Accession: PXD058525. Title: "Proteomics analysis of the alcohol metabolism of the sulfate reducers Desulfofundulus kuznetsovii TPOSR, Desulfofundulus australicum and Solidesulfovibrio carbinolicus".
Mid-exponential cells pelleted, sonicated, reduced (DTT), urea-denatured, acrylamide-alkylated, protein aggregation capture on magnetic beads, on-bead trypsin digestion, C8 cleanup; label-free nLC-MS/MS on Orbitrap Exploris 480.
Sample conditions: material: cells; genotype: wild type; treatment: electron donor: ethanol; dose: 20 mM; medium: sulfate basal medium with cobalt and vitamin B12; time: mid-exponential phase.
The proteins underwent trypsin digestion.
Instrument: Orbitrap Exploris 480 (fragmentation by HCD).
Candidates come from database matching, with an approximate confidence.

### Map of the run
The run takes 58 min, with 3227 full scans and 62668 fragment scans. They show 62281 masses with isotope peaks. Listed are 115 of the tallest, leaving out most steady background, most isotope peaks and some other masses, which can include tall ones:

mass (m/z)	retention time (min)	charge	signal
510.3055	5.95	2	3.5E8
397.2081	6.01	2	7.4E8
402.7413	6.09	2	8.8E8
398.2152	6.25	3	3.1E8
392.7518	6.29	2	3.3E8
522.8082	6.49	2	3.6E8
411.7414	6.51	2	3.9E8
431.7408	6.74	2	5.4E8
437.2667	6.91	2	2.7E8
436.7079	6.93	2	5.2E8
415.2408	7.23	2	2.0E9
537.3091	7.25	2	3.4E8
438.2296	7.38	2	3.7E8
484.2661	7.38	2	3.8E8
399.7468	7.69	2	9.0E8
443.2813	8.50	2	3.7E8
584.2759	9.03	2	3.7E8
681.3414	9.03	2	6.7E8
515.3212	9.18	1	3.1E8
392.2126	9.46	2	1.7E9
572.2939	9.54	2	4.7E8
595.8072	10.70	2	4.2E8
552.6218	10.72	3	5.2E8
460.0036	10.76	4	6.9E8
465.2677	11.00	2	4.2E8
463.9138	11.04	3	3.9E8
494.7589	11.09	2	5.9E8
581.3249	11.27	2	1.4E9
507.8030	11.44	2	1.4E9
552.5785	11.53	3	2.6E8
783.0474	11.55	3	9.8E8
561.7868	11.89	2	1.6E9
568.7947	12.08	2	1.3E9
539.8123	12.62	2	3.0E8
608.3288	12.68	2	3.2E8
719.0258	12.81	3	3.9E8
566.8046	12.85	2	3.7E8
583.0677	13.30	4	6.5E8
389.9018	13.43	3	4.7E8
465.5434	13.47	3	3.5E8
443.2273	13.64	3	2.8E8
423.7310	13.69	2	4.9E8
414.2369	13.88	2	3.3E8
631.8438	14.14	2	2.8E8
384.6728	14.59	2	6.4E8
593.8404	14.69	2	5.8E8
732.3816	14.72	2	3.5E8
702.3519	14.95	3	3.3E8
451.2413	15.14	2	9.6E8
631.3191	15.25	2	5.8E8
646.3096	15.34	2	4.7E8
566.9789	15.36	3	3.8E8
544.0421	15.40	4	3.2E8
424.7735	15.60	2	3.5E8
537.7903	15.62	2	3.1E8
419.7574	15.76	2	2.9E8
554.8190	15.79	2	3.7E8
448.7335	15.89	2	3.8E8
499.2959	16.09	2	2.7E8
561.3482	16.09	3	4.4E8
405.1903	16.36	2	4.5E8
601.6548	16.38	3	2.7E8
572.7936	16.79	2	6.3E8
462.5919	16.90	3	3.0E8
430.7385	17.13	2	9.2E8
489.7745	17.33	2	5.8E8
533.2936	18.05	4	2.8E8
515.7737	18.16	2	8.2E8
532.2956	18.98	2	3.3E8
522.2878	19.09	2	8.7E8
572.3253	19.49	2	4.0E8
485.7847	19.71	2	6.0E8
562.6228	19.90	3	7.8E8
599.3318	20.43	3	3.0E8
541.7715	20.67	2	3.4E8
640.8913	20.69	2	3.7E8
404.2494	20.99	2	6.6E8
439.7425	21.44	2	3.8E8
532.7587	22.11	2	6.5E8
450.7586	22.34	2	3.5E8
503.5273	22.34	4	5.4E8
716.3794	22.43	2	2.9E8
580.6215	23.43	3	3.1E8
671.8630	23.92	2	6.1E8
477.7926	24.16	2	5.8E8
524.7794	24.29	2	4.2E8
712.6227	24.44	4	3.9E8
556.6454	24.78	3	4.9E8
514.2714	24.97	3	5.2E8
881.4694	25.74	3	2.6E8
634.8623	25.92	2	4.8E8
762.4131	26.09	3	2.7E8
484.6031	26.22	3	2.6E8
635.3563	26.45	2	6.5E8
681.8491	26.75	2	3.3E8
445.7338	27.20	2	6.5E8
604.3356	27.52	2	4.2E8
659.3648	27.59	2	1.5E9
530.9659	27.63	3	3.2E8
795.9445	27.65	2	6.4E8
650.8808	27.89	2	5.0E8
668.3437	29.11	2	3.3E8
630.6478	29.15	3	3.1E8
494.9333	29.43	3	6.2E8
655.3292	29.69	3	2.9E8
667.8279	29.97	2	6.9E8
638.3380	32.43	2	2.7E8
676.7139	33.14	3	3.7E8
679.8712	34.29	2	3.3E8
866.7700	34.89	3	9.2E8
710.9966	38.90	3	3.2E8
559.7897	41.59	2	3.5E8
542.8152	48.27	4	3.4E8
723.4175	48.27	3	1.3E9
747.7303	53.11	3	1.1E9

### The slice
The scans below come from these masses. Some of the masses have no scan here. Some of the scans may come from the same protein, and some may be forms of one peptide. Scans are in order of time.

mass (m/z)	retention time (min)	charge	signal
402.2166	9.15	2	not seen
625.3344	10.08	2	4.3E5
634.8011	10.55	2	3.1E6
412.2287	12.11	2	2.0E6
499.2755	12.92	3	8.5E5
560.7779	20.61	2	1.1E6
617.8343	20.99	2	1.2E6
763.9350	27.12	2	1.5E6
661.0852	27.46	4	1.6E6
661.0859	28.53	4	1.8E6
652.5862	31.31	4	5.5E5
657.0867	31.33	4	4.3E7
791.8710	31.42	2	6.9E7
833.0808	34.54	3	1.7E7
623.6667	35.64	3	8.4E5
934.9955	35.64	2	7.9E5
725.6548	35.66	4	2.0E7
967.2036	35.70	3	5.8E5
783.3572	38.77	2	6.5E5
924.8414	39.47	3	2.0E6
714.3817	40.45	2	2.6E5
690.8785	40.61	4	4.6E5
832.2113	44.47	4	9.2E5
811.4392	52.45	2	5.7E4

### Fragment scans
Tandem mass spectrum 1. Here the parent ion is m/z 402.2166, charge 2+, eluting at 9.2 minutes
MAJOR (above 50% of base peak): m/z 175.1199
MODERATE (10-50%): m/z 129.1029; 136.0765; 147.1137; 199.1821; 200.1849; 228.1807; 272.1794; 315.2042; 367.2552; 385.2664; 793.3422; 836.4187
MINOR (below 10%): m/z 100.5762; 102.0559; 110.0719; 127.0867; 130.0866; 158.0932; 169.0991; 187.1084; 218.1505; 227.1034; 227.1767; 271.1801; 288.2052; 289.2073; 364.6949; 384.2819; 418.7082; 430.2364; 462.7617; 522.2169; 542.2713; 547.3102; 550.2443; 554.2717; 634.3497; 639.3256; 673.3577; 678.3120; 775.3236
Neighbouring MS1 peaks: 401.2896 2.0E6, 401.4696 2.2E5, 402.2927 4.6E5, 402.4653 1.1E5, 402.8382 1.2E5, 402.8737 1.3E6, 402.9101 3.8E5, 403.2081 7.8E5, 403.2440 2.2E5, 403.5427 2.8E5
Plausible peptides: no peptide assigned

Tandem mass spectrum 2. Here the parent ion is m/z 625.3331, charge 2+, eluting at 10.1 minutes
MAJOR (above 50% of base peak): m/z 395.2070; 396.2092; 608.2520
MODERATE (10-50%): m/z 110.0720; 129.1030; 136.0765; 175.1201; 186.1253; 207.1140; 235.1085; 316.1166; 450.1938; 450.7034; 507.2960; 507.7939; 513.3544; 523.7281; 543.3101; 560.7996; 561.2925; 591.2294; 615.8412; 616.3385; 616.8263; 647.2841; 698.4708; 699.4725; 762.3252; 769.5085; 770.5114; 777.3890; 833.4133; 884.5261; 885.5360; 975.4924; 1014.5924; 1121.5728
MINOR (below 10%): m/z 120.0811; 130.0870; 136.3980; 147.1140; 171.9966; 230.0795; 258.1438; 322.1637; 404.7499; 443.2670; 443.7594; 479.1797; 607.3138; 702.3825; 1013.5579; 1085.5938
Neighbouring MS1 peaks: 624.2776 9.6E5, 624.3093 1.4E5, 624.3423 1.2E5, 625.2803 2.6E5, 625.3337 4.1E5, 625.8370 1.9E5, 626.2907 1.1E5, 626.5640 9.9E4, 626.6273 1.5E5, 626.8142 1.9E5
Plausible peptides:
1) KGSSISAAMAAQK, 0.85
Source protein: Type II secretion system F family protein (C3Y92_17040, A0A4P6HQ64, Solidesulfovibrio carbinolicus)
What each peak is: 129.1030 (y1-H2O), 130.0870 (y1-NH3), 147.1140 (y1), 186.1253 (b2), 258.1438 (y2-NH3), 561.2925 (y12^2+), 616.3385 (p-H2O^2+), 616.8263 (p-NH3^2+), 702.3825 (b8), 777.3890 (y8), 833.4133 (b9), 975.4924 (b11), 1121.5728 (y12)

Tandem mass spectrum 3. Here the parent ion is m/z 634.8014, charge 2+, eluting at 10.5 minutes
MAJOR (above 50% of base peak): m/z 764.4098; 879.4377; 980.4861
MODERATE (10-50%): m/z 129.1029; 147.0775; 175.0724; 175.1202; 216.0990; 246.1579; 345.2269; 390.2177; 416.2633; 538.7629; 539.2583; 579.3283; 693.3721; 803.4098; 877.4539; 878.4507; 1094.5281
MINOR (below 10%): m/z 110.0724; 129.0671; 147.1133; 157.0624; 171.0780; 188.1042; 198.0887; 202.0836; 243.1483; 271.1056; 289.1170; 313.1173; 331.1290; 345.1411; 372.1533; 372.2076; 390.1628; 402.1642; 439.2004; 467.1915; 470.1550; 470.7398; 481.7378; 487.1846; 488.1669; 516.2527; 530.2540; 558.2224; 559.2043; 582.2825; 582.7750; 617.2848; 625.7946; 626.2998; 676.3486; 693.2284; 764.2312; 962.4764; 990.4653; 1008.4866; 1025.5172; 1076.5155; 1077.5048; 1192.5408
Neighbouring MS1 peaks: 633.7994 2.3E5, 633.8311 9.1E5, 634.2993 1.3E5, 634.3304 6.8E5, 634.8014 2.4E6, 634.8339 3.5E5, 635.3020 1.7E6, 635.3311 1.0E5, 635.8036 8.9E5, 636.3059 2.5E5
Plausible peptides:
1) SSNTDANYAVAR, 0.99
Source protein: Histidine kinase (C3Y92_00765, A0A4P6HFX8, Solidesulfovibrio carbinolicus)
What each peak is: 147.0775 (a2), 157.0624 (b2-H2O), 175.0724 (b2), 175.1202 (y1), 188.1042 (internal NT-CO), 198.0887 (internal NT-H2O), 202.0836 (internal SN), 216.0990 (internal NT), 246.1579 (y2), 271.1056 (b3-H2O), 289.1170 (b3), 313.1173 (internal NTD-H2O), 331.1290 (internal NTD), 345.2269 (y3), 372.1533 (b4-H2O), 390.1628 (b4), 402.1642 (internal NTDA), 416.2633 (y4), 481.7378 (y9-H2O^2+), 487.1846 (b5-H2O), 488.1669 (b5-NH3), 538.7629 (y10-H2O^2+), 539.2583 (y10-NH3^2+), 558.2224 (b6-H2O), 559.2043 (b6-NH3), 579.3283 (y5), 582.2825 (y11-H2O^2+), 582.7750 (y11-NH3^2+), 625.7946 (p-H2O^2+), 626.2998 (p-H2O^2+ 13C), 676.3486 (y6-NH3), 693.3721 (y6), 764.4098 (y7), 879.4377 (y8), 962.4764 (y9-H2O), 980.4861 (y9), 1076.5155 (y10-H2O), 1077.5048 (y10-NH3), 1094.5281 (y10)

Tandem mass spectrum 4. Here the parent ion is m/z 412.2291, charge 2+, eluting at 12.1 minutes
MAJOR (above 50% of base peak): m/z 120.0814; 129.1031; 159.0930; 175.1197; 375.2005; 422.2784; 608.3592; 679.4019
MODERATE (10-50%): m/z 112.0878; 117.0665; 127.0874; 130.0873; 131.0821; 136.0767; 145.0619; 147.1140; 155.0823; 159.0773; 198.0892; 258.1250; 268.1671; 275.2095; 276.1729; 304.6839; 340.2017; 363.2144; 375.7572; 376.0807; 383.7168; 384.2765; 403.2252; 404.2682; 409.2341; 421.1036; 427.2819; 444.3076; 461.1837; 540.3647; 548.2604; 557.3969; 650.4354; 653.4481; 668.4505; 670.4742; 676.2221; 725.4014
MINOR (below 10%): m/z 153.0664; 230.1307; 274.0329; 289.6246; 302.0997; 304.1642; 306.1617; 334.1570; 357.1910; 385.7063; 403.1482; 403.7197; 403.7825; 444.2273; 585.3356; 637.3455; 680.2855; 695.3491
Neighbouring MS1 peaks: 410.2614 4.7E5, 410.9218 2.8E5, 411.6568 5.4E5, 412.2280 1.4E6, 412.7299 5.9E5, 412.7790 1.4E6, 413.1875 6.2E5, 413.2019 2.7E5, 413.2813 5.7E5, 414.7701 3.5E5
Plausible peptides:
1) GSAWFKK, 0.99
Source protein: Uncharacterized protein (C3Y92_08305, A0A4P6HJ65, Solidesulfovibrio carbinolicus)
What each peak is: 117.0665 (a2), 120.0814 (imm. F), 129.1031 (y1-H2O), 130.0873 (y1-NH3), 131.0821 (internal SA-CO), 145.0619 (b2), 147.1140 (y1), 159.0773 (internal SA), 159.0930 (imm. W), 198.0892 (b3-H2O), 230.1307 (internal AW-CO), 258.1250 (internal AW), 275.2095 (y2), 276.1729 (internal FK), 304.6839 (y4^2+), 306.1617 (internal WF-CO), 334.1570 (internal WF), 340.2017 (y5^2+), 383.7168 (y6^2+), 403.2252 (p-H2O^2+), 403.7197 (p-NH3^2+), 404.2682 (y3-H2O), 422.2784 (y3), 608.3592 (y4), 679.4019 (y5)

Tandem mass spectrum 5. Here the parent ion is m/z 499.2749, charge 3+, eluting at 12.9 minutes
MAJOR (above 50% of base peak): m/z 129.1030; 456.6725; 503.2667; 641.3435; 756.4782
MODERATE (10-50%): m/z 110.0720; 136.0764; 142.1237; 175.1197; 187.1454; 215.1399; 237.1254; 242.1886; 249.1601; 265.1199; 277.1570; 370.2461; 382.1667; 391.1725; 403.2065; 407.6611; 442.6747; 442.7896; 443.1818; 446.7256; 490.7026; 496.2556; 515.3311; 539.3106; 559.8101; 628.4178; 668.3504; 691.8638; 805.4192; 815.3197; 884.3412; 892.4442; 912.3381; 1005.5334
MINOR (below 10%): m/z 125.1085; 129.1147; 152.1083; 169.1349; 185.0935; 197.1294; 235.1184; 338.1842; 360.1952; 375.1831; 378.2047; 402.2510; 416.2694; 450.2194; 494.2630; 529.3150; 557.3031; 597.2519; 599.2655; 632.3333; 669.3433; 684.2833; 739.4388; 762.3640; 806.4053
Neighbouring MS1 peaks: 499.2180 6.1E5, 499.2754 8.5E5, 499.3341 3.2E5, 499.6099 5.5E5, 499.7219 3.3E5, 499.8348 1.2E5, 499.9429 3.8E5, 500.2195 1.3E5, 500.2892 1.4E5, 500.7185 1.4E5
Plausible peptides:
1) LTYIISHEHQVR, 0.99
Source protein: Type II secretion system F family protein (C3Y92_17040, A0A4P6HQ64, Solidesulfovibrio carbinolicus)
What each peak is: 110.0720 (imm. H), 129.1147 (imm. R), 136.0764 (imm. Y), 175.1197 (y1), 187.1454 (a2), 197.1294 (b2-H2O), 215.1399 (b2), 237.1254 (internal TY-CO), 249.1601 (internal YI-CO), 265.1199 (internal TY), 277.1570 (internal YI), 338.1842 (internal ISH), 360.1952 (b3-H2O), 378.2047 (b3), 402.2510 (y3), 403.2065 (y6^2+), 446.7256 (y7^2+), 494.2630 (y8-H2O^2+), 503.2667 (y8^2+), 539.3106 (y4), 559.8101 (y9^2+), 632.3333 (y10-H2O^2+), 641.3435 (y10^2+), 668.3504 (y5), 691.8638 (y11^2+), 805.4192 (y6), 892.4442 (y7), 1005.5334 (y8)

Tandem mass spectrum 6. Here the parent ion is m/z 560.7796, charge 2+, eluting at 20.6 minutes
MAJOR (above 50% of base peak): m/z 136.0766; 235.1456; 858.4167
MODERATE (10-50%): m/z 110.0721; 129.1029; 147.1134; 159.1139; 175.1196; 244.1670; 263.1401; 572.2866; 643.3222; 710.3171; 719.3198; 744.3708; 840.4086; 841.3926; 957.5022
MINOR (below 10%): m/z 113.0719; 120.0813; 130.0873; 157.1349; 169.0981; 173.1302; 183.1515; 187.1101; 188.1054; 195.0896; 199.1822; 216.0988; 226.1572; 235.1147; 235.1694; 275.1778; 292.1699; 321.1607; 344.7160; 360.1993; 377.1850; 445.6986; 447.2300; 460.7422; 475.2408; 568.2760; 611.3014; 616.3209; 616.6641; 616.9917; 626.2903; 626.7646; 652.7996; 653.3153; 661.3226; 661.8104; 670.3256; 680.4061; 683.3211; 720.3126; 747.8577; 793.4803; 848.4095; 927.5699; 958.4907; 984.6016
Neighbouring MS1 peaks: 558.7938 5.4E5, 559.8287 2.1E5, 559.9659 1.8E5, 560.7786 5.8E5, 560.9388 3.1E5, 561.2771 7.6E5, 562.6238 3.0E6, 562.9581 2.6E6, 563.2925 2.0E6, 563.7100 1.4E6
Plausible peptides:
1) YVNTASFYR, 0.99
Source protein: Histidine kinase (C3Y92_00765, A0A4P6HFX8, Solidesulfovibrio carbinolicus)
What each peak is: 120.0813 (imm. F), 136.0766 (imm. Y), 175.1196 (y1), 188.1054 (internal NT-CO), 216.0988 (internal NT), 235.1456 (a2), 263.1401 (b2), 321.1607 (y2-NH3), 377.1850 (b3), 572.2866 (y4), 626.2903 (y5-NH3), 643.3222 (y5), 744.3708 (y6), 840.4086 (y7-H2O), 841.3926 (y7-NH3), 858.4167 (y7)

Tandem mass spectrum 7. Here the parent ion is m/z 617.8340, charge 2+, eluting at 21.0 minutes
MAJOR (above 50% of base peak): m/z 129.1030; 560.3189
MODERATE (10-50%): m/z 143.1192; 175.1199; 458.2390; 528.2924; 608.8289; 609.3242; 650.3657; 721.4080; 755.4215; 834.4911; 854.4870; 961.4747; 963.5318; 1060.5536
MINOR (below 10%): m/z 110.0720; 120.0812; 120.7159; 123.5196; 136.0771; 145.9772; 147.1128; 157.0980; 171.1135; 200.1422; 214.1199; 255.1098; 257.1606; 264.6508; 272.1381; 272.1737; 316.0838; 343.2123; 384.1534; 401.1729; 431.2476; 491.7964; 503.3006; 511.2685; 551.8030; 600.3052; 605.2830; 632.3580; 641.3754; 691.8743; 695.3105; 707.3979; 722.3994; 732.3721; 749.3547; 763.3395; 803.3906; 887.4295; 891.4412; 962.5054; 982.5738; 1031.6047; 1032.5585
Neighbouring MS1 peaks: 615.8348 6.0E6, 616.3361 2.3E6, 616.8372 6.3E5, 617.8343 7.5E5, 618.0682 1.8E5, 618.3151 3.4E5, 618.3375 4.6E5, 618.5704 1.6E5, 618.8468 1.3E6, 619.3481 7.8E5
Plausible peptides:
1) DRELAFASAVR, 0.99
Source protein: Histidine kinase (C3Y92_00765, A0A4P6HFX8, Solidesulfovibrio carbinolicus)
What each peak is: 120.0812 (imm. F), 143.1192 (internal AV-CO), 171.1135 (internal AV), 175.1199 (y1), 255.1098 (b2-NH3), 257.1606 (y2-NH3), 272.1381 (b2), 384.1534 (b3-NH3), 401.1729 (b3), 503.3006 (y5), 551.8030 (y10-NH3^2+), 560.3189 (y10^2+), 608.8289 (p-H2O^2+), 609.3242 (p-NH3^2+), 632.3580 (y6-H2O), 650.3657 (y6), 721.4080 (y7), 732.3721 (b6), 803.3906 (b7), 834.4911 (y8), 961.4747 (b9), 963.5318 (y9), 1032.5585 (a10), 1060.5536 (b10)

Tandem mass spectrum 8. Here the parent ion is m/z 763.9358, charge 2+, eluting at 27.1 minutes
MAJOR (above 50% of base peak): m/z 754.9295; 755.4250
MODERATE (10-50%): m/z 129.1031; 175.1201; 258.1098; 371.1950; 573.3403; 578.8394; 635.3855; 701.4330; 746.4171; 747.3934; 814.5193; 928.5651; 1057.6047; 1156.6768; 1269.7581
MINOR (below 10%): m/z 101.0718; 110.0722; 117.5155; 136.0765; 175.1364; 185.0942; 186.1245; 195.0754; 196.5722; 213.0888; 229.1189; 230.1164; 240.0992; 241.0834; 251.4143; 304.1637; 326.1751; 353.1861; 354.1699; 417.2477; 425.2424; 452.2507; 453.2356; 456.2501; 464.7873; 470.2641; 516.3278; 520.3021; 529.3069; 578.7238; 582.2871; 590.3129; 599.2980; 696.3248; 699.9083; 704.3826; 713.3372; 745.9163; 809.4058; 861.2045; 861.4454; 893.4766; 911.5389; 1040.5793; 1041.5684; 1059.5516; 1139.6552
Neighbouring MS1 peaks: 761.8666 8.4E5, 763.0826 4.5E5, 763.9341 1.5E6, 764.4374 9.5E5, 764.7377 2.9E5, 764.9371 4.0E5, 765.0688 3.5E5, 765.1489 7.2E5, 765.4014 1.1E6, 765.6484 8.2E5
Plausible peptides:
1) QEIVENLKGVLER, 0.99
Source protein: Small ribosomal subunit protein bS6 (rpsF, A0A4P6HLX1, Solidesulfovibrio carbinolicus)
What each peak is: 101.0718 (a1), 175.1201 (y1), 186.1245 (internal KG), 229.1189 (internal VE), 230.1164 (a2), 240.0992 (b2-H2O), 241.0834 (b2-NH3), 258.1098 (b2), 304.1637 (y2), 353.1861 (b3-H2O), 354.1699 (b3-NH3), 371.1950 (b3), 417.2477 (y3), 452.2507 (b4-H2O), 453.2356 (b4-NH3), 456.2501 (internal IVEN), 464.7873 (y8^2+), 470.2641 (b4), 520.3021 (y9-H2O^2+), 529.3069 (y9^2+), 573.3403 (y5), 578.8394 (y10^2+), 582.2871 (b5-NH3), 635.3855 (y11^2+), 696.3248 (b6-NH3), 699.9083 (y12^2+), 701.4330 (y6), 754.9295 (p-H2O^2+), 755.4250 (p-NH3^2+), 809.4058 (b7-NH3), 814.5193 (y7), 911.5389 (y8-NH3), 928.5651 (y8), 1040.5793 (y9-NH3), 1057.6047 (y9), 1139.6552 (y10-NH3), 1156.6768 (y10), 1269.7581 (y11)

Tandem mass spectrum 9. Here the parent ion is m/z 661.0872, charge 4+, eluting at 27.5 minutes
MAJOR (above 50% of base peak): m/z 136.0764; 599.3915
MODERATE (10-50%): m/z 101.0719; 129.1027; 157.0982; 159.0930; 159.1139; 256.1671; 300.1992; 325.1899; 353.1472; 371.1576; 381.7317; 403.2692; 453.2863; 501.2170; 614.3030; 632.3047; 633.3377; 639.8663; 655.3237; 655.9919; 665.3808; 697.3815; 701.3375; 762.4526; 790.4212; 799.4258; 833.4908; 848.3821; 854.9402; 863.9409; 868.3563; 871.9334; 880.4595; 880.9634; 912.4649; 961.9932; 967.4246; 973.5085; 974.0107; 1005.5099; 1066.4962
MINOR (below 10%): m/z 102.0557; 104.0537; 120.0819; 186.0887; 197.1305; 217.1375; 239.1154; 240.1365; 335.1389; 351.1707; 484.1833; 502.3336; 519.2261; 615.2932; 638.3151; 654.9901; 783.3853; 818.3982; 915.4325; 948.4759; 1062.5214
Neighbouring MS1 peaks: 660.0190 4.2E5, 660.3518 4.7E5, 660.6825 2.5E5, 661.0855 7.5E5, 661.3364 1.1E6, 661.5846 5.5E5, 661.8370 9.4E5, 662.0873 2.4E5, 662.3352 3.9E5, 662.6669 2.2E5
Plausible peptides:
1) QGTTMLSVDEWGM(ox)KDLAYPVQKK, 0.99
Source protein: Small ribosomal subunit protein bS6 (rpsF, A0A4P6HLX1, Solidesulfovibrio carbinolicus)
What each peak is: 101.0719 (a1), 102.0557 (imm. E), 104.0537 (imm. M), 129.1027 (y1-H2O), 136.0764 (imm. Y), 159.0930 (imm. W), 186.0887 (b2), 197.1305 (internal PV), 300.1992 (y5^2+), 325.1899 (internal PVQ), 371.1576 (b4-NH3), 381.7317 (y6^2+), 403.2692 (y3), 453.2863 (internal PVQK), 501.2170 (b5-H2O), 502.3336 (y4), 519.2261 (b5), 599.3915 (y5), 614.3030 (b6-H2O), 615.2932 (b6-NH3), 632.3047 (b6), 665.3808 (y12-CH4SO^2+), 697.3815 (y12^2+), 701.3375 (b7-H2O), 762.4526 (y6), 790.4212 (y13^2+), 833.4908 (y7), 848.3821 (b15^2+), 854.9402 (y14^2+), 880.4595 (y15-CH4SO^2+), 880.9634 (y15-CH4SO^2+ 13C), 912.4649 (y15^2+), 915.4325 (b9-H2O), 961.9932 (y16^2+), 973.5085 (y17-CH4SO^2+), 974.0107 (y17-CH4SO^2+ 13C), 1005.5099 (y17^2+)

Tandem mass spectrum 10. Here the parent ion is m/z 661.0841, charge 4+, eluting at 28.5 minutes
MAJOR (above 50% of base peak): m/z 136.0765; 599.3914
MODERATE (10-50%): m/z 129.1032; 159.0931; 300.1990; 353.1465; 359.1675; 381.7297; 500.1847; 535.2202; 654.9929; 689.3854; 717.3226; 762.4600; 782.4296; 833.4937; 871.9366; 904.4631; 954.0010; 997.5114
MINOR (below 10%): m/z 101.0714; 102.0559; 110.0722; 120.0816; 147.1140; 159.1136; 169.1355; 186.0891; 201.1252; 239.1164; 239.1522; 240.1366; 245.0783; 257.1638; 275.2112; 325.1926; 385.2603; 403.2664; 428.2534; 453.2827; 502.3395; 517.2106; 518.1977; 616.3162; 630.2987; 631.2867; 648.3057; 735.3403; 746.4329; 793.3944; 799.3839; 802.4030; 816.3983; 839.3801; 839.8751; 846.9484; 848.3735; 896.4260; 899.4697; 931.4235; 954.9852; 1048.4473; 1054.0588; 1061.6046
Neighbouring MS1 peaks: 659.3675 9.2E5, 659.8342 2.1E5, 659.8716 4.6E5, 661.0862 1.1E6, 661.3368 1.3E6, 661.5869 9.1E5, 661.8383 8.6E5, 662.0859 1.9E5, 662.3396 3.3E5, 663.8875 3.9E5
Same precursor as scan 9. A modification may sit on another residue here, which would move the fragments between the two sites. Recurring here: scan 9's b15^2+, y3, y4, y5, y5^2+, y6, y6^2+ and y7.
Plausible peptides:
1) QGTTM(ox)LSVDEWGMKDLAYPVQKK, 0.99
Source protein: Small ribosomal subunit protein bS6 (rpsF, A0A4P6HLX1, Solidesulfovibrio carbinolicus)
What each peak is: 101.0714 (a1), 102.0559 (imm. E), 129.1032 (y1-H2O), 136.0765 (imm. Y), 147.1140 (y1), 159.0931 (imm. W), 186.0891 (b2), 201.1252 (internal LS), 245.0783 (internal DE), 257.1638 (internal QK), 275.2112 (y2), 300.1990 (y5^2+), 381.7297 (y6^2+), 385.2603 (y3-H2O), 403.2664 (y3), 428.2534 (internal KDLA), 453.2827 (internal PVQK), 502.3395 (y4), 517.2106 (b5-H2O), 518.1977 (b5-NH3), 535.2202 (b5), 599.3914 (y5), 630.2987 (b6-H2O), 631.2867 (b6-NH3), 648.3057 (b6), 689.3854 (y12^2+), 717.3226 (b7-H2O), 735.3403 (b7), 762.4600 (y6), 782.4296 (y13^2+), 816.3983 (b8-H2O), 833.4937 (y7), 839.3801 (b15-H2O^2+), 839.8751 (b15-NH3^2+), 846.9484 (y14^2+), 848.3735 (b15^2+), 904.4631 (y15^2+), 931.4235 (b9-H2O), 954.0010 (y16^2+), 997.5114 (y17^2+), 1054.0588 (y18^2+), 1061.6046 (y9)

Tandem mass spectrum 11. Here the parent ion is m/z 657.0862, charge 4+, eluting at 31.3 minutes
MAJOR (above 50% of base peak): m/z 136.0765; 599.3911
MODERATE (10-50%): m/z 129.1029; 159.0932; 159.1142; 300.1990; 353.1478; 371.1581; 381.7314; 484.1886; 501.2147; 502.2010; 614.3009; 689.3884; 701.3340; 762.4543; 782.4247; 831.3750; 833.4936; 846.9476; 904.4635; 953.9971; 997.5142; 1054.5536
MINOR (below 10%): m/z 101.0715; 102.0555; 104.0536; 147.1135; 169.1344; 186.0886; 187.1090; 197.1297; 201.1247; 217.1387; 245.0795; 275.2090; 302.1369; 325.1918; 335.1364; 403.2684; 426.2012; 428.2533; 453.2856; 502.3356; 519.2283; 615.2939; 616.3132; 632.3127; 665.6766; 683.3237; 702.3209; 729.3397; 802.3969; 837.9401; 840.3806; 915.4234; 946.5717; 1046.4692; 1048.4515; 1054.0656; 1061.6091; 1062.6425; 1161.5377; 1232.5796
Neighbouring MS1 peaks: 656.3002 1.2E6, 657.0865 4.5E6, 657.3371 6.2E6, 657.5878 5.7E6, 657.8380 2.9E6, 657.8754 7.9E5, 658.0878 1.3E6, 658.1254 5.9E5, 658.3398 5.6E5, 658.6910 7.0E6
Against scan 10, this peptide measures about 15.99 Da lighter. Recurring here: scan 10's y9, y12^2+, y13^2+, y14^2+, y15^2+, y16^2+, y17^2+ and y18^2+. Moved by the same mass, divided by the ion's charge: that scan's b5 to 519.2283, b6 to 632.3127, b15^2+ to 840.3806.
Plausible peptides:
1) QGTTMLSVDEWGMKDLAYPVQKK, 0.99
Source protein: Small ribosomal subunit protein bS6 (rpsF, A0A4P6HLX1, Solidesulfovibrio carbinolicus)
What each peak is: 101.0715 (a1), 102.0555 (imm. E), 104.0536 (imm. M), 129.1029 (y1-H2O), 136.0765 (imm. Y), 147.1135 (y1), 159.0932 (imm. W), 159.1142 (internal SV-CO), 169.1344 (internal PV-CO), 186.0886 (b2), 187.1090 (internal SV), 197.1297 (internal PV), 201.1247 (internal LS), 245.0795 (internal DE), 275.2090 (y2), 300.1990 (y5^2+), 302.1369 (internal SVD), 325.1918 (internal PVQ), 371.1581 (b4-NH3), 381.7314 (y6^2+), 403.2684 (y3), 428.2533 (internal KDLA), 453.2856 (internal PVQK), 501.2147 (b5-H2O), 502.2010 (b5-NH3), 502.3356 (y4), 519.2283 (b5), 599.3911 (y5), 614.3009 (b6-H2O), 632.3127 (b6), 689.3884 (y12^2+), 701.3340 (b7-H2O), 702.3209 (b7-NH3), 762.4543 (y6), 782.4247 (y13^2+), 831.3750 (b15-H2O^2+), 833.4936 (y7), 837.9401 (y14-H2O^2+), 840.3806 (b15^2+), 846.9476 (y14^2+), 904.4635 (y15^2+), 915.4234 (b9-H2O), 946.5717 (y8), 953.9971 (y16^2+), 997.5142 (y17^2+), 1054.0656 (y18^2+), 1061.6091 (y9)

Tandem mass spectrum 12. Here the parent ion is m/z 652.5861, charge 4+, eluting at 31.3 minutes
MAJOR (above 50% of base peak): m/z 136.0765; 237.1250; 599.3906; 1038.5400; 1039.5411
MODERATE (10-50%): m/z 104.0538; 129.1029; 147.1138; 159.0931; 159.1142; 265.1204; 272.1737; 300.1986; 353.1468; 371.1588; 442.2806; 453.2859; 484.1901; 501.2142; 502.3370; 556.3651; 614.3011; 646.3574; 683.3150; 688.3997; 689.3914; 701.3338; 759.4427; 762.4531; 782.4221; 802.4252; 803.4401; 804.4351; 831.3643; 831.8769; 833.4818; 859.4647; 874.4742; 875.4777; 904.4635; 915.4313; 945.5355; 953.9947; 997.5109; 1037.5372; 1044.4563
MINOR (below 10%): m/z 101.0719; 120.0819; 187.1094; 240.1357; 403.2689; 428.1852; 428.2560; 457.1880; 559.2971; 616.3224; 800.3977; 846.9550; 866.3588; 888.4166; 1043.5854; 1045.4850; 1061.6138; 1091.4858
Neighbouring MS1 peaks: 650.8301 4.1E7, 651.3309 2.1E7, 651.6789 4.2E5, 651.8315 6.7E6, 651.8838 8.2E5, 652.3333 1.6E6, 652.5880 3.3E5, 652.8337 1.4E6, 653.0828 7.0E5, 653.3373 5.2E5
Plausible peptides:
1) QGT(-h2o)TMLSVDEWGMKDLAYPVQKK, 0.45
2) QGTT(-h2o)MLSVDEWGMKDLAYPVQKK, 0.45
Source protein: Small ribosomal subunit protein bS6 (rpsF, A0A4P6HLX1, Solidesulfovibrio carbinolicus)
What each peak is for the first candidate: 101.0719 (a1), 104.0538 (imm. M), 129.1029 (y1-H2O), 136.0765 (imm. Y), 147.1138 (y1), 159.0931 (imm. W), 159.1142 (internal SV-CO), 187.1094 (internal SV), 300.1986 (y5^2+), 353.1468 (b4-NH3), 403.2689 (y3), 453.2859 (internal PVQK), 484.1901 (b5-NH3), 501.2142 (b5), 502.3370 (y4), 599.3906 (y5), 614.3011 (b6), 683.3150 (b7-H2O), 689.3914 (y12^2+), 701.3338 (b7), 762.4531 (y6), 782.4221 (y13^2+), 800.3977 (b8), 831.3643 (b15^2+), 833.4818 (y7), 846.9550 (y14^2+), 904.4635 (y15^2+), 915.4313 (b9), 953.9947 (y16^2+), 997.5109 (y17^2+), 1043.5854 (y9-H2O), 1044.4563 (b10), 1061.6138 (y9)

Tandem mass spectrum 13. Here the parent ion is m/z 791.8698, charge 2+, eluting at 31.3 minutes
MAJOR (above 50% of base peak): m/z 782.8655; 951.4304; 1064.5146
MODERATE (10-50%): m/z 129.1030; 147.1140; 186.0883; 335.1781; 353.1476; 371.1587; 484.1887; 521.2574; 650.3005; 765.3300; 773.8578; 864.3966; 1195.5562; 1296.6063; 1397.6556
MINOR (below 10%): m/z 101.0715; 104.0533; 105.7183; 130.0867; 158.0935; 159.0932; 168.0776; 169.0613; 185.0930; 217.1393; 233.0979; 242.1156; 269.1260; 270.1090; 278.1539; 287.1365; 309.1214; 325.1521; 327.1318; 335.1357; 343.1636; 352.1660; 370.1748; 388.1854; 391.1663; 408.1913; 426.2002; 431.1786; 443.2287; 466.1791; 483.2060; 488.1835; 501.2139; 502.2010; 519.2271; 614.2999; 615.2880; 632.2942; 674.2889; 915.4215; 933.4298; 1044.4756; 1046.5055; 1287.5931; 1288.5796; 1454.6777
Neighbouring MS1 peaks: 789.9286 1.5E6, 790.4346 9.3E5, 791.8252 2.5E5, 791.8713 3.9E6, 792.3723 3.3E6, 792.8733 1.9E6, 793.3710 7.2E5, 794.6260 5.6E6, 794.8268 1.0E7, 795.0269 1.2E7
Against scan 11, the neutral mass is about 1042.59 Da lighter. The peaks in common include that scan's b2, b5 and y1.
Plausible peptides:
1) QGTTMLSVDEWGMK, 0.99
Source protein: Small ribosomal subunit protein bS6 (rpsF, A0A4P6HLX1, Solidesulfovibrio carbinolicus)
What each peak is: 101.0715 (a1), 104.0533 (imm. M), 129.1030 (y1-H2O), 130.0867 (y1-NH3), 147.1140 (y1), 158.0935 (a2), 159.0932 (imm. W), 168.0776 (b2-H2O), 169.0613 (b2-NH3), 186.0883 (b2), 233.0979 (internal TM), 269.1260 (b3-H2O), 270.1090 (b3-NH3), 278.1539 (y2), 287.1365 (b3), 335.1781 (y3), 370.1748 (b4-H2O), 371.1587 (b4-NH3), 388.1854 (b4), 391.1663 (internal GTTM), 431.1786 (internal SVDE), 488.1835 (internal DEWG), 501.2139 (b5-H2O), 502.2010 (b5-NH3), 519.2271 (b5), 521.2574 (y4), 614.2999 (b6-H2O), 615.2880 (b6-NH3), 632.2942 (y5-H2O), 650.3005 (y5), 765.3300 (y6), 782.8655 (p-H2O^2+), 864.3966 (y7), 915.4215 (b9-H2O), 951.4304 (y8), 1044.4756 (b10-H2O), 1046.5055 (y9-H2O), 1064.5146 (y9), 1195.5562 (y10), 1296.6063 (y11), 1397.6556 (y12), 1454.6777 (y13)

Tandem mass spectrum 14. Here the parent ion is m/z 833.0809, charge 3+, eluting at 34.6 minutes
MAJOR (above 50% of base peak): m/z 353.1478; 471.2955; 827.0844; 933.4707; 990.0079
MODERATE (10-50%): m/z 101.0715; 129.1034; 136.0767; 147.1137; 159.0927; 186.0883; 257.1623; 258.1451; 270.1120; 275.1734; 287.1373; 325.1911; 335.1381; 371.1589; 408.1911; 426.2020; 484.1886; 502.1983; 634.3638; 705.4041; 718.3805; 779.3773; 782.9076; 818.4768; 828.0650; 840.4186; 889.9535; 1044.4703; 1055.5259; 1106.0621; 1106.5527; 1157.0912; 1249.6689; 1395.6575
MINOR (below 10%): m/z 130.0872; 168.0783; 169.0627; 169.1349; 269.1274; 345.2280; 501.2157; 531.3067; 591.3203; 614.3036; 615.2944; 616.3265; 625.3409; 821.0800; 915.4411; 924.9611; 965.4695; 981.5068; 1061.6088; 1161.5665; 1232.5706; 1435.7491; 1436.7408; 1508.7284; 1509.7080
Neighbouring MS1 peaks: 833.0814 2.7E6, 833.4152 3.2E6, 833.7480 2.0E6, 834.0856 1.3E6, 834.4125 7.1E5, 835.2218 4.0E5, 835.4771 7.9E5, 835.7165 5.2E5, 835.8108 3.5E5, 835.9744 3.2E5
Relative to scan 11, this peptide measures about 128.09 Da lighter. The peaks in common include that scan's b2 and y1. Shifted by that mass: scan 11's y3 to 275.1734 (y2 here), y5 to 471.2955 (y4 here), y6 to 634.3638 (y5 here), y7 to 705.4041 (y6 here), y8 to 818.4768 (y7 here).
Plausible peptides:
1) QGTTMLSVDEWGMKDLAYPVQK, 0.99
Source protein: Small ribosomal subunit protein bS6 (rpsF, A0A4P6HLX1, Solidesulfovibrio carbinolicus)
What each peak is: 101.0715 (a1), 129.1034 (y1-H2O), 130.0872 (y1-NH3), 136.0767 (imm. Y), 147.1137 (y1), 159.0927 (imm. W), 168.0783 (b2-H2O), 169.0627 (b2-NH3), 186.0883 (b2), 257.1623 (y2-H2O), 258.1451 (y2-NH3), 269.1274 (b3-H2O), 270.1120 (b3-NH3), 275.1734 (y2), 287.1373 (b3), 325.1911 (internal PVQ), 371.1589 (b4-NH3), 471.2955 (y4), 501.2157 (b5-H2O), 502.1983 (b5-NH3), 531.3067 (y9^2+), 614.3036 (b6-H2O), 615.2944 (b6-NH3), 616.3265 (y11-H2O^2+), 625.3409 (y11^2+), 634.3638 (y5), 705.4041 (y6), 718.3805 (y12^2+), 782.9076 (y13^2+), 818.4768 (y7), 827.0844 (p-H2O^3+), 840.4186 (y14^2+), 889.9535 (y15^2+), 915.4411 (b9-H2O), 924.9611 (y16-NH3^2+), 933.4707 (y16^2+), 981.5068 (y17-NH3^2+), 990.0079 (y17^2+), 1044.4703 (b10-H2O), 1055.5259 (y18^2+), 1061.6088 (y9), 1106.0621 (y19^2+), 1249.6689 (y11), 1435.7491 (y12), 1436.7408 (y12 13C)

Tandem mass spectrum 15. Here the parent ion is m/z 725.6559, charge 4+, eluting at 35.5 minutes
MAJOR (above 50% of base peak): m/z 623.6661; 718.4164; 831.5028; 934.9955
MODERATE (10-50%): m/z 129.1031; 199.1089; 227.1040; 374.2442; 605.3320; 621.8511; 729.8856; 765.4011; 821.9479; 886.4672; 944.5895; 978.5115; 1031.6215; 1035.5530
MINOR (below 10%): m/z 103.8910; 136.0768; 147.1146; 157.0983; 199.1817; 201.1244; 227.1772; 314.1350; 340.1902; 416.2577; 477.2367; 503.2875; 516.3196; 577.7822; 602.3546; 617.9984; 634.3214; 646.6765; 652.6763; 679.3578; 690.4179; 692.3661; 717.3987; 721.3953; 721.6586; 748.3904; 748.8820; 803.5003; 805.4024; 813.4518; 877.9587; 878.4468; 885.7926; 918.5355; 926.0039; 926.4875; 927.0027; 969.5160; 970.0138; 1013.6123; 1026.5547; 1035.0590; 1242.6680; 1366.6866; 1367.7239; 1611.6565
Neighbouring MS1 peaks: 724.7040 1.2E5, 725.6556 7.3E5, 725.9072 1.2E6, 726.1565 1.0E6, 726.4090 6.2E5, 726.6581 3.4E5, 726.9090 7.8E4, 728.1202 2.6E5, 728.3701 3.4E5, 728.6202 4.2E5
Plausible peptides:
1) KYEALLLLSPELATDNRQEIVENLK, 0.99
Source protein: Small ribosomal subunit protein bS6 (rpsF, A0A4P6HLX1, Solidesulfovibrio carbinolicus)
What each peak is: 129.1031 (y1-H2O), 136.0768 (imm. Y), 147.1146 (y1), 199.1089 (internal PE-CO), 199.1817 (internal LL-CO), 201.1244 (internal LS), 227.1040 (internal PE), 227.1772 (internal LL), 314.1350 (internal SPE), 340.1902 (internal PEL), 374.2442 (y3), 416.2577 (b7^2+), 477.2367 (internal YEAL), 503.2875 (y4), 516.3196 (b9^2+), 602.3546 (y5), 605.3320 (b5), 621.8511 (y10^2+), 623.6661 (y16^3+), 652.6763 (y17^3+), 679.3578 (y11^2+), 718.4164 (b6), 721.3953 (p-NH3^4+), 729.8856 (y12^2+), 765.4011 (y13^2+), 821.9479 (y14^2+), 831.5028 (b7), 877.9587 (b16-NH3^2+), 926.0039 (y16-H2O^2+), 926.4875 (y16-NH3^2+), 934.9955 (y16^2+), 944.5895 (b8), 969.5160 (y17-H2O^2+), 970.0138 (y17-NH3^2+), 978.5115 (y17^2+), 1013.6123 (b9-H2O), 1026.5547 (y18-NH3^2+), 1031.6215 (b9), 1035.0590 (y18^2+), 1035.5530 (y18^2+ 13C)

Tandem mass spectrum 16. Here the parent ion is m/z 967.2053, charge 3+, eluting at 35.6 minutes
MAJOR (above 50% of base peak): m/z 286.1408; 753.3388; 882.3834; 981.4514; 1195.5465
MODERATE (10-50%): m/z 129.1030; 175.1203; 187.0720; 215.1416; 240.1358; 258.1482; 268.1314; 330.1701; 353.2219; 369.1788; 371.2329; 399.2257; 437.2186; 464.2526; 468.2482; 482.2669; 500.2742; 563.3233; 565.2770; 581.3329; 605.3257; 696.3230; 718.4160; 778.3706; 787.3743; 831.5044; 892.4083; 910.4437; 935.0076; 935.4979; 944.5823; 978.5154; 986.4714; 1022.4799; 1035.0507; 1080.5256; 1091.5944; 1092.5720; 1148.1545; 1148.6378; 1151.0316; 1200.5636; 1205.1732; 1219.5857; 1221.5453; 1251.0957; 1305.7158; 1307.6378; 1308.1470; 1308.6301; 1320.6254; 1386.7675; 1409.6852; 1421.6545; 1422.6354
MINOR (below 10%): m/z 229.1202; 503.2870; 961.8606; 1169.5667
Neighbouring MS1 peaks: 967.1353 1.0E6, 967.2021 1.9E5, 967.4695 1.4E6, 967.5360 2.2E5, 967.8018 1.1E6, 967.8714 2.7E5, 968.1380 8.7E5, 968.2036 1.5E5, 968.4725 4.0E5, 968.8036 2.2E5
Same neutral mass as scan 15, in a different charge state and at about the same time. The peaks in common include scan 15's b5, b6, b7, b8, y4, y16^2+, y17^2+ and y18^2+.
Plausible peptides:
1) KYEALLLLSPELATDNRQEIVENLK, 0.90
Source protein: Small ribosomal subunit protein bS6 (rpsF, A0A4P6HLX1, Solidesulfovibrio carbinolicus)
What each peak is: 129.1030 (y1-H2O), 503.2870 (y4), 605.3257 (b5), 718.4160 (b6), 831.5044 (b7), 935.0076 (y16^2+), 944.5823 (b8), 978.5154 (y17^2+), 1035.0507 (y18^2+), 1091.5944 (y19^2+)
Probably co-isolated: EGVITVEEAKGM(ox)ETTLDVVEGMQFDR/3 at m/z 967.14, with 175.1203 (y1), 187.0720 (b2), 286.1408 (b3), 399.2257 (b4), 437.2186 (y3), 500.2742 (b5), 565.2770 (y4), 753.3388 (y6), 882.3834 (y7), 981.4514 (y8), 1080.5256 (y9), 1195.5465 (y10), 1308.6301 (y11), 1409.6852 (y12)

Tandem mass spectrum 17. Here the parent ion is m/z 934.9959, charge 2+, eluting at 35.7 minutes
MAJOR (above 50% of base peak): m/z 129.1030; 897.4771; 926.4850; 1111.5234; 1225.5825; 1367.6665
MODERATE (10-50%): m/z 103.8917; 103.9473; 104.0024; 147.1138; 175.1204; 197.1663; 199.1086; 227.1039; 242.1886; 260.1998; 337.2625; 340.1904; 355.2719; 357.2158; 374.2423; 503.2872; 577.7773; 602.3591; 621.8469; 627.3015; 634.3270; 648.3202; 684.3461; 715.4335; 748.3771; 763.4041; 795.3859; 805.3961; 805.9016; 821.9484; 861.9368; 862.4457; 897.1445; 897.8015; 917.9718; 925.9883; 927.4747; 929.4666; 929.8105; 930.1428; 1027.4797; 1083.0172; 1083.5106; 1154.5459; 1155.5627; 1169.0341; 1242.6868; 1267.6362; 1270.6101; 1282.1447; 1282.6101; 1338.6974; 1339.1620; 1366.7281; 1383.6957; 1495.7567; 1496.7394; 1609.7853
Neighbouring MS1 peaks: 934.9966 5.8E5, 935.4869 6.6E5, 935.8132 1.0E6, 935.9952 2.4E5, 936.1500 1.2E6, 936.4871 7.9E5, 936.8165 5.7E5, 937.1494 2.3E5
Against scan 15, this peptide measures about 1030.62 Da lighter. The two peak together, so the shorter may have broken off the longer in the ion source. Recurring here: scan 15's y1, y3, y4, y5, y10^2+ and y14^2+.
Plausible peptides:
1) PELATDNRQEIVENLK, 0.99
Source protein: Small ribosomal subunit protein bS6 (rpsF, A0A4P6HLX1, Solidesulfovibrio carbinolicus)
What each peak is: 129.1030 (y1-H2O), 147.1138 (y1), 199.1086 (a2), 227.1039 (b2), 242.1886 (y2-H2O), 260.1998 (y2), 340.1904 (b3), 357.2158 (y3-NH3), 374.2423 (y3), 503.2872 (y4), 577.7773 (b10^2+), 602.3591 (y5), 621.8469 (y10^2+), 627.3015 (b6), 634.3270 (b11^2+), 715.4335 (y6), 748.3771 (b13^2+), 805.3961 (b14^2+), 805.9016 (b14^2+ 13C), 821.9484 (y14^2+), 861.9368 (b15^2+), 925.9883 (p-H2O^2+), 926.4850 (p-NH3^2+), 1154.5459 (b10), 1242.6868 (y10), 1267.6362 (b11), 1366.7281 (b12), 1495.7567 (b13), 1609.7853 (b14)

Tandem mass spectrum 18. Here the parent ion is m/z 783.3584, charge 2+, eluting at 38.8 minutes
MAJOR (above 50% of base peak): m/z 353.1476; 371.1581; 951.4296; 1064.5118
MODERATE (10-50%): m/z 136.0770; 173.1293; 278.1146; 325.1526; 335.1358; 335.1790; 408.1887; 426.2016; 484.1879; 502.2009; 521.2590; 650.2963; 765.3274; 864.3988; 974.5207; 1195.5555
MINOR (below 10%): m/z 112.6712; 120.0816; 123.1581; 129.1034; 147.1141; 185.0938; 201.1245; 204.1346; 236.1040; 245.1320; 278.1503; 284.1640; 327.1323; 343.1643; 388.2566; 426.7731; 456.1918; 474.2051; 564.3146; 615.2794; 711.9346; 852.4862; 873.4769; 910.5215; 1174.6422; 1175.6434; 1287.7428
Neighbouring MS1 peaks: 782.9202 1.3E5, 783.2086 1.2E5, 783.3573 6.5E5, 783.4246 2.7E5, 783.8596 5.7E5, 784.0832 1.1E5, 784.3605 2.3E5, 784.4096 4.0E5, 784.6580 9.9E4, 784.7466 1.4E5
Relative to scan 13, this peptide measures about 17.02 Da lighter. The peaks in common include that scan's y3, y4, y5, y6, y7, y8, y9 and y10. Shifted by that mass: that scan's b4 to 371.1581, b5 to 502.2009.
Plausible peptides:
1) (pyro)-QGTTMLSVDEWGMK, 0.99
Source protein: Small ribosomal subunit protein bS6 (rpsF, A0A4P6HLX1, Solidesulfovibrio carbinolicus)
What each peak is: 129.1034 (y1-H2O), 147.1141 (y1), 173.1293 (internal LS-CO), 201.1245 (internal LS), 245.1320 (internal ML), 278.1503 (y2), 335.1790 (y3), 343.1643 (a4), 353.1476 (b4-H2O), 371.1581 (b4), 474.2051 (a5), 484.1879 (b5-H2O), 502.2009 (b5), 521.2590 (y4), 615.2794 (b6), 650.2963 (y5), 765.3274 (y6), 864.3988 (y7), 951.4296 (y8), 1064.5118 (y9), 1195.5555 (y10)
Probably co-isolated: YNLSLTGDDVVALGK/2 at m/z 782.92, with 204.1346 (y2), 278.1146 (b2), 388.2566 (y4), 873.4769 (y9), 974.5207 (y10), 1174.6422 (y12)

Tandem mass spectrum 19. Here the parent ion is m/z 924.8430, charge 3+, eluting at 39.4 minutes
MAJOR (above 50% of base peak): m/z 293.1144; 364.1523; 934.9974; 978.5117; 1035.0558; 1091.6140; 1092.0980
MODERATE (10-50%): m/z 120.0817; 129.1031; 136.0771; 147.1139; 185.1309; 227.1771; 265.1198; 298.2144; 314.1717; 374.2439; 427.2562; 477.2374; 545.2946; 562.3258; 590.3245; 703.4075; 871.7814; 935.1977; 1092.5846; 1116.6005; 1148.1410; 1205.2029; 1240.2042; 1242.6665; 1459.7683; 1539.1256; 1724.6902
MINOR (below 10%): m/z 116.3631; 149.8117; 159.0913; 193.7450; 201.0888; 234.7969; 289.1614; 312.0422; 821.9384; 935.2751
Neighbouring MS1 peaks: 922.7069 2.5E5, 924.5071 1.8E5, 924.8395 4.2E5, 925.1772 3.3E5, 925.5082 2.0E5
Plausible peptides:
1) YEALLLLSPELATDNRQEIVENLK as its M+1 isotope, 0.90
Source protein: Small ribosomal subunit protein bS6 (rpsF, A0A4P6HLX1, Solidesulfovibrio carbinolicus)
What each peak is: 129.1031 (y1-H2O), 136.0771 (imm. Y), 147.1139 (y1), 185.1309 (internal AL), 201.0888 (internal EA), 227.1771 (internal LL), 265.1198 (a2), 293.1144 (b2), 298.2144 (internal ALL), 314.1717 (internal EAL), 364.1523 (b3), 374.2439 (y3), 427.2562 (internal EALL), 477.2374 (b4), 562.3258 (a5), 590.3245 (b5), 703.4075 (b6), 821.9384 (y14^2+), 934.9974 (y16^2+), 978.5117 (y17^2+), 1035.0558 (y18^2+), 1148.1410 (y20^2+), 1240.2042 (y22^2+)

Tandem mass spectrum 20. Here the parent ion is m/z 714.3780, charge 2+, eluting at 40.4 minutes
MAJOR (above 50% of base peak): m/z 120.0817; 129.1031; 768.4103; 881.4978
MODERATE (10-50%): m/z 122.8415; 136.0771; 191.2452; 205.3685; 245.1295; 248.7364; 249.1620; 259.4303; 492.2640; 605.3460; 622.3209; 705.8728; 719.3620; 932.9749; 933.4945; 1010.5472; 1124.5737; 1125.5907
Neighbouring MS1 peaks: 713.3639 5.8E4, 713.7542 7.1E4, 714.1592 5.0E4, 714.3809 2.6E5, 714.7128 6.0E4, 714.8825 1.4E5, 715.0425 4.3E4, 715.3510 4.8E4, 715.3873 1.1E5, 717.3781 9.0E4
Plausible peptides:
1) GVFNELYISMVR, 0.99
Source protein: Type II secretion system F family protein (C3Y92_17040, A0A4P6HQ64, Solidesulfovibrio carbinolicus)
What each peak is: 120.0817 (imm. F), 129.1031 (a2), 136.0771 (imm. Y), 492.2640 (y4), 605.3460 (y5), 705.8728 (p-NH3^2+), 768.4103 (y6), 881.4978 (y7), 1010.5472 (y8), 1124.5737 (y9)

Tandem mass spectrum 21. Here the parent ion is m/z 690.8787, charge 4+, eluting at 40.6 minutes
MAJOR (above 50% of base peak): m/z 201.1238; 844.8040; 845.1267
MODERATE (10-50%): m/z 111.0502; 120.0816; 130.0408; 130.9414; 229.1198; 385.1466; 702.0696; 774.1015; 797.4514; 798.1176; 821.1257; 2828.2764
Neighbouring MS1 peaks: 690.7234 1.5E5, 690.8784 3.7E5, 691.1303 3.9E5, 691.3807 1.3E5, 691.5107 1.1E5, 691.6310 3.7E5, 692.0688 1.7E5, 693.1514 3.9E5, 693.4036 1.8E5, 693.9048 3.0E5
Plausible peptides: no peptide assigned

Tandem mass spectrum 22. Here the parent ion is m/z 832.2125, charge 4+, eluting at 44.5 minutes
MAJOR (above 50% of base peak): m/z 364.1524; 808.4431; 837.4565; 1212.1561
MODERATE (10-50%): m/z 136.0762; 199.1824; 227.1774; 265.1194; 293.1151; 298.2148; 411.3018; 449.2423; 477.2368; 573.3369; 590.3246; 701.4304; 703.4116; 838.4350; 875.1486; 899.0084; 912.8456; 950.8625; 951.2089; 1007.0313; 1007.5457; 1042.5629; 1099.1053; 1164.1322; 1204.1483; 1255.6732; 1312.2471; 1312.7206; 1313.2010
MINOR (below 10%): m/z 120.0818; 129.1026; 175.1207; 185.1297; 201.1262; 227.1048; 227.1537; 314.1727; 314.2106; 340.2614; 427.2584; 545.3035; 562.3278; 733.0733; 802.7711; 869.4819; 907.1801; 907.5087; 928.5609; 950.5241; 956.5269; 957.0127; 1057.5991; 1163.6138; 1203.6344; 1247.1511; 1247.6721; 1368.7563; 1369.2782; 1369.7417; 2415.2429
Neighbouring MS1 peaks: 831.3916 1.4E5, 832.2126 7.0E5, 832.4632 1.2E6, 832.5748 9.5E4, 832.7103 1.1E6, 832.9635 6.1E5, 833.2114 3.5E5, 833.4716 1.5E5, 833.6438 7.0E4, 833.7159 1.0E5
Compared with scan 8, this peptide measures about 1798.96 Da heavier. The peaks in common include that scan's y1, y5, y6, y8 and y9.
Plausible peptides:
1) YEALLLLSPELATDNRQEIVENLKGVLER, 0.99
Source protein: Small ribosomal subunit protein bS6 (rpsF, A0A4P6HLX1, Solidesulfovibrio carbinolicus)
What each peak is: 136.0762 (imm. Y), 175.1207 (y1), 185.1297 (internal AL), 199.1824 (internal LL-CO), 201.1262 (internal LS), 227.1048 (internal PE), 227.1774 (internal LL), 265.1194 (a2), 293.1151 (b2), 298.2148 (internal ALL), 314.1727 (internal EAL), 314.2106 (internal LLS), 340.2614 (internal LLL), 364.1524 (b3), 411.3018 (internal ALLL), 427.2584 (internal EALL), 449.2423 (a4), 477.2368 (b4), 562.3278 (a5), 573.3369 (y5), 590.3246 (b5), 701.4304 (y6), 703.4116 (b6), 733.0733 (y19^3+), 808.4431 (y21^3+), 837.4565 (y22^3+), 875.1486 (y23^3+), 899.0084 (y15^2+), 912.8456 (y24^3+), 928.5609 (y8), 950.5241 (y25^3+), 950.8625 (y25^3+ 13C), 956.5269 (y16^2+), 1007.0313 (y17^2+), 1042.5629 (y18^2+), 1057.5991 (y9), 1099.1053 (y19^2+), 1163.6138 (y20^2+), 1203.6344 (y21-NH3^2+), 1212.1561 (y21^2+), 1247.1511 (y22-NH3^2+), 1247.6721 (b22-H2O^2+), 1255.6732 (y22^2+), 1313.2010 (b23^2+), 1368.7563 (y24^2+)

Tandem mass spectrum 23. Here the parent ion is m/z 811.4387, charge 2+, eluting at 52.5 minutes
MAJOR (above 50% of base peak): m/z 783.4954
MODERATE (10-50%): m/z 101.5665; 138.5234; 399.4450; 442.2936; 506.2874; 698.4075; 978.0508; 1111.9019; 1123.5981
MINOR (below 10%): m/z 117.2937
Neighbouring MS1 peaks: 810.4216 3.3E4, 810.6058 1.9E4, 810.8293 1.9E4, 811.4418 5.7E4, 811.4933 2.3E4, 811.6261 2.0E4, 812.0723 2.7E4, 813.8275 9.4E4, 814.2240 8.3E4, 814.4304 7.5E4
Plausible peptides:
1) IASNLEEVFISLMR, 0.60
Source protein: Multidrug ABC transporter ATP-binding protein (C3Y92_11040, A0A4P6HR41, Solidesulfovibrio carbinolicus), if the peptide is right
What each peak is: 1123.5981 (y9)

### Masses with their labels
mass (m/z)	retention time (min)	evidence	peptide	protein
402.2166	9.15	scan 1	unknown	-
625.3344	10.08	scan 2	KGSSISAAMAAQK	Type II secretion system F family protein (A0A4P6HQ64)
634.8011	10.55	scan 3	SSNTDANYAVAR	Histidine kinase (A0A4P6HFX8)
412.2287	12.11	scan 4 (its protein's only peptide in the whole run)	GSAWFKK	Uncharacterized protein (A0A4P6HJ65) (rests on one peptide)
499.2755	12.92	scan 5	LTYIISHEHQVR	Type II secretion system F family protein (A0A4P6HQ64)
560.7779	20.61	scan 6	YVNTASFYR	Histidine kinase (A0A4P6HFX8)
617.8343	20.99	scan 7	DRELAFASAVR	Histidine kinase (A0A4P6HFX8)
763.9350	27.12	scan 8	QEIVENLKGVLER	rpsF
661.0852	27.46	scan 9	QGTTMLSVDEWGM(ox)KDLAYPVQKK	rpsF
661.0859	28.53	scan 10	QGTTM(ox)LSVDEWGMKDLAYPVQKK	rpsF
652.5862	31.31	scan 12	QGT(-h2o)TMLSVDEWGMKDLAYPVQKK (site uncertain)	rpsF
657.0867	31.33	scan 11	QGTTMLSVDEWGMKDLAYPVQKK	rpsF
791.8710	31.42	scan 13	QGTTMLSVDEWGMK	rpsF
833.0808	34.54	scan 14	QGTTMLSVDEWGMKDLAYPVQK	rpsF
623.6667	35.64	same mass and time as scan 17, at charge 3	PELATDNRQEIVENLK	rpsF
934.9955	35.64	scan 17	PELATDNRQEIVENLK	rpsF
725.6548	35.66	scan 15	KYEALLLLSPELATDNRQEIVENLK	rpsF
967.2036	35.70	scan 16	KYEALLLLSPELATDNRQEIVENLK	rpsF
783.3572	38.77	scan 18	(pyro)-QGTTMLSVDEWGMK	rpsF
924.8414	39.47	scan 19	YEALLLLSPELATDNRQEIVENLK as its M+1 isotope	rpsF
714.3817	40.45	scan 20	GVFNELYISMVR	Type II secretion system F family protein (A0A4P6HQ64)
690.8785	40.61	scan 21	unknown	-
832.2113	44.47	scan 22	YEALLLLSPELATDNRQEIVENLKGVLER	rpsF
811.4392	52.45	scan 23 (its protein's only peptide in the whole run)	IASNLEEVFISLMR (uncertain)	Multidrug ABC transporter ATP-binding protein (A0A4P6HR41), if the peptide is right (rests on one peptide)

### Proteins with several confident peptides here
- Scans 2, 5 and 20: 3 peptides of Type II secretion system F family protein (C3Y92_17040, A0A4P6HQ64, Solidesulfovibrio carbinolicus). These scans cover residues 116-140 and 155-166 of its 409 residues.
- Scans 3, 6 and 7: 3 peptides of Histidine kinase (C3Y92_00765, A0A4P6HFX8, Solidesulfovibrio carbinolicus). These scans cover residues 2-13, 247-255 and 292-302 of its 415 residues.
- Scans 8, 9, 10, 11, 12, 13, 14, 15, 16, 17, 18, 19 and 22: 8 peptides of Small ribosomal subunit protein bS6 (rpsF, A0A4P6HLX1, Solidesulfovibrio carbinolicus). These scans cover residues 3-55 of its 102 residues.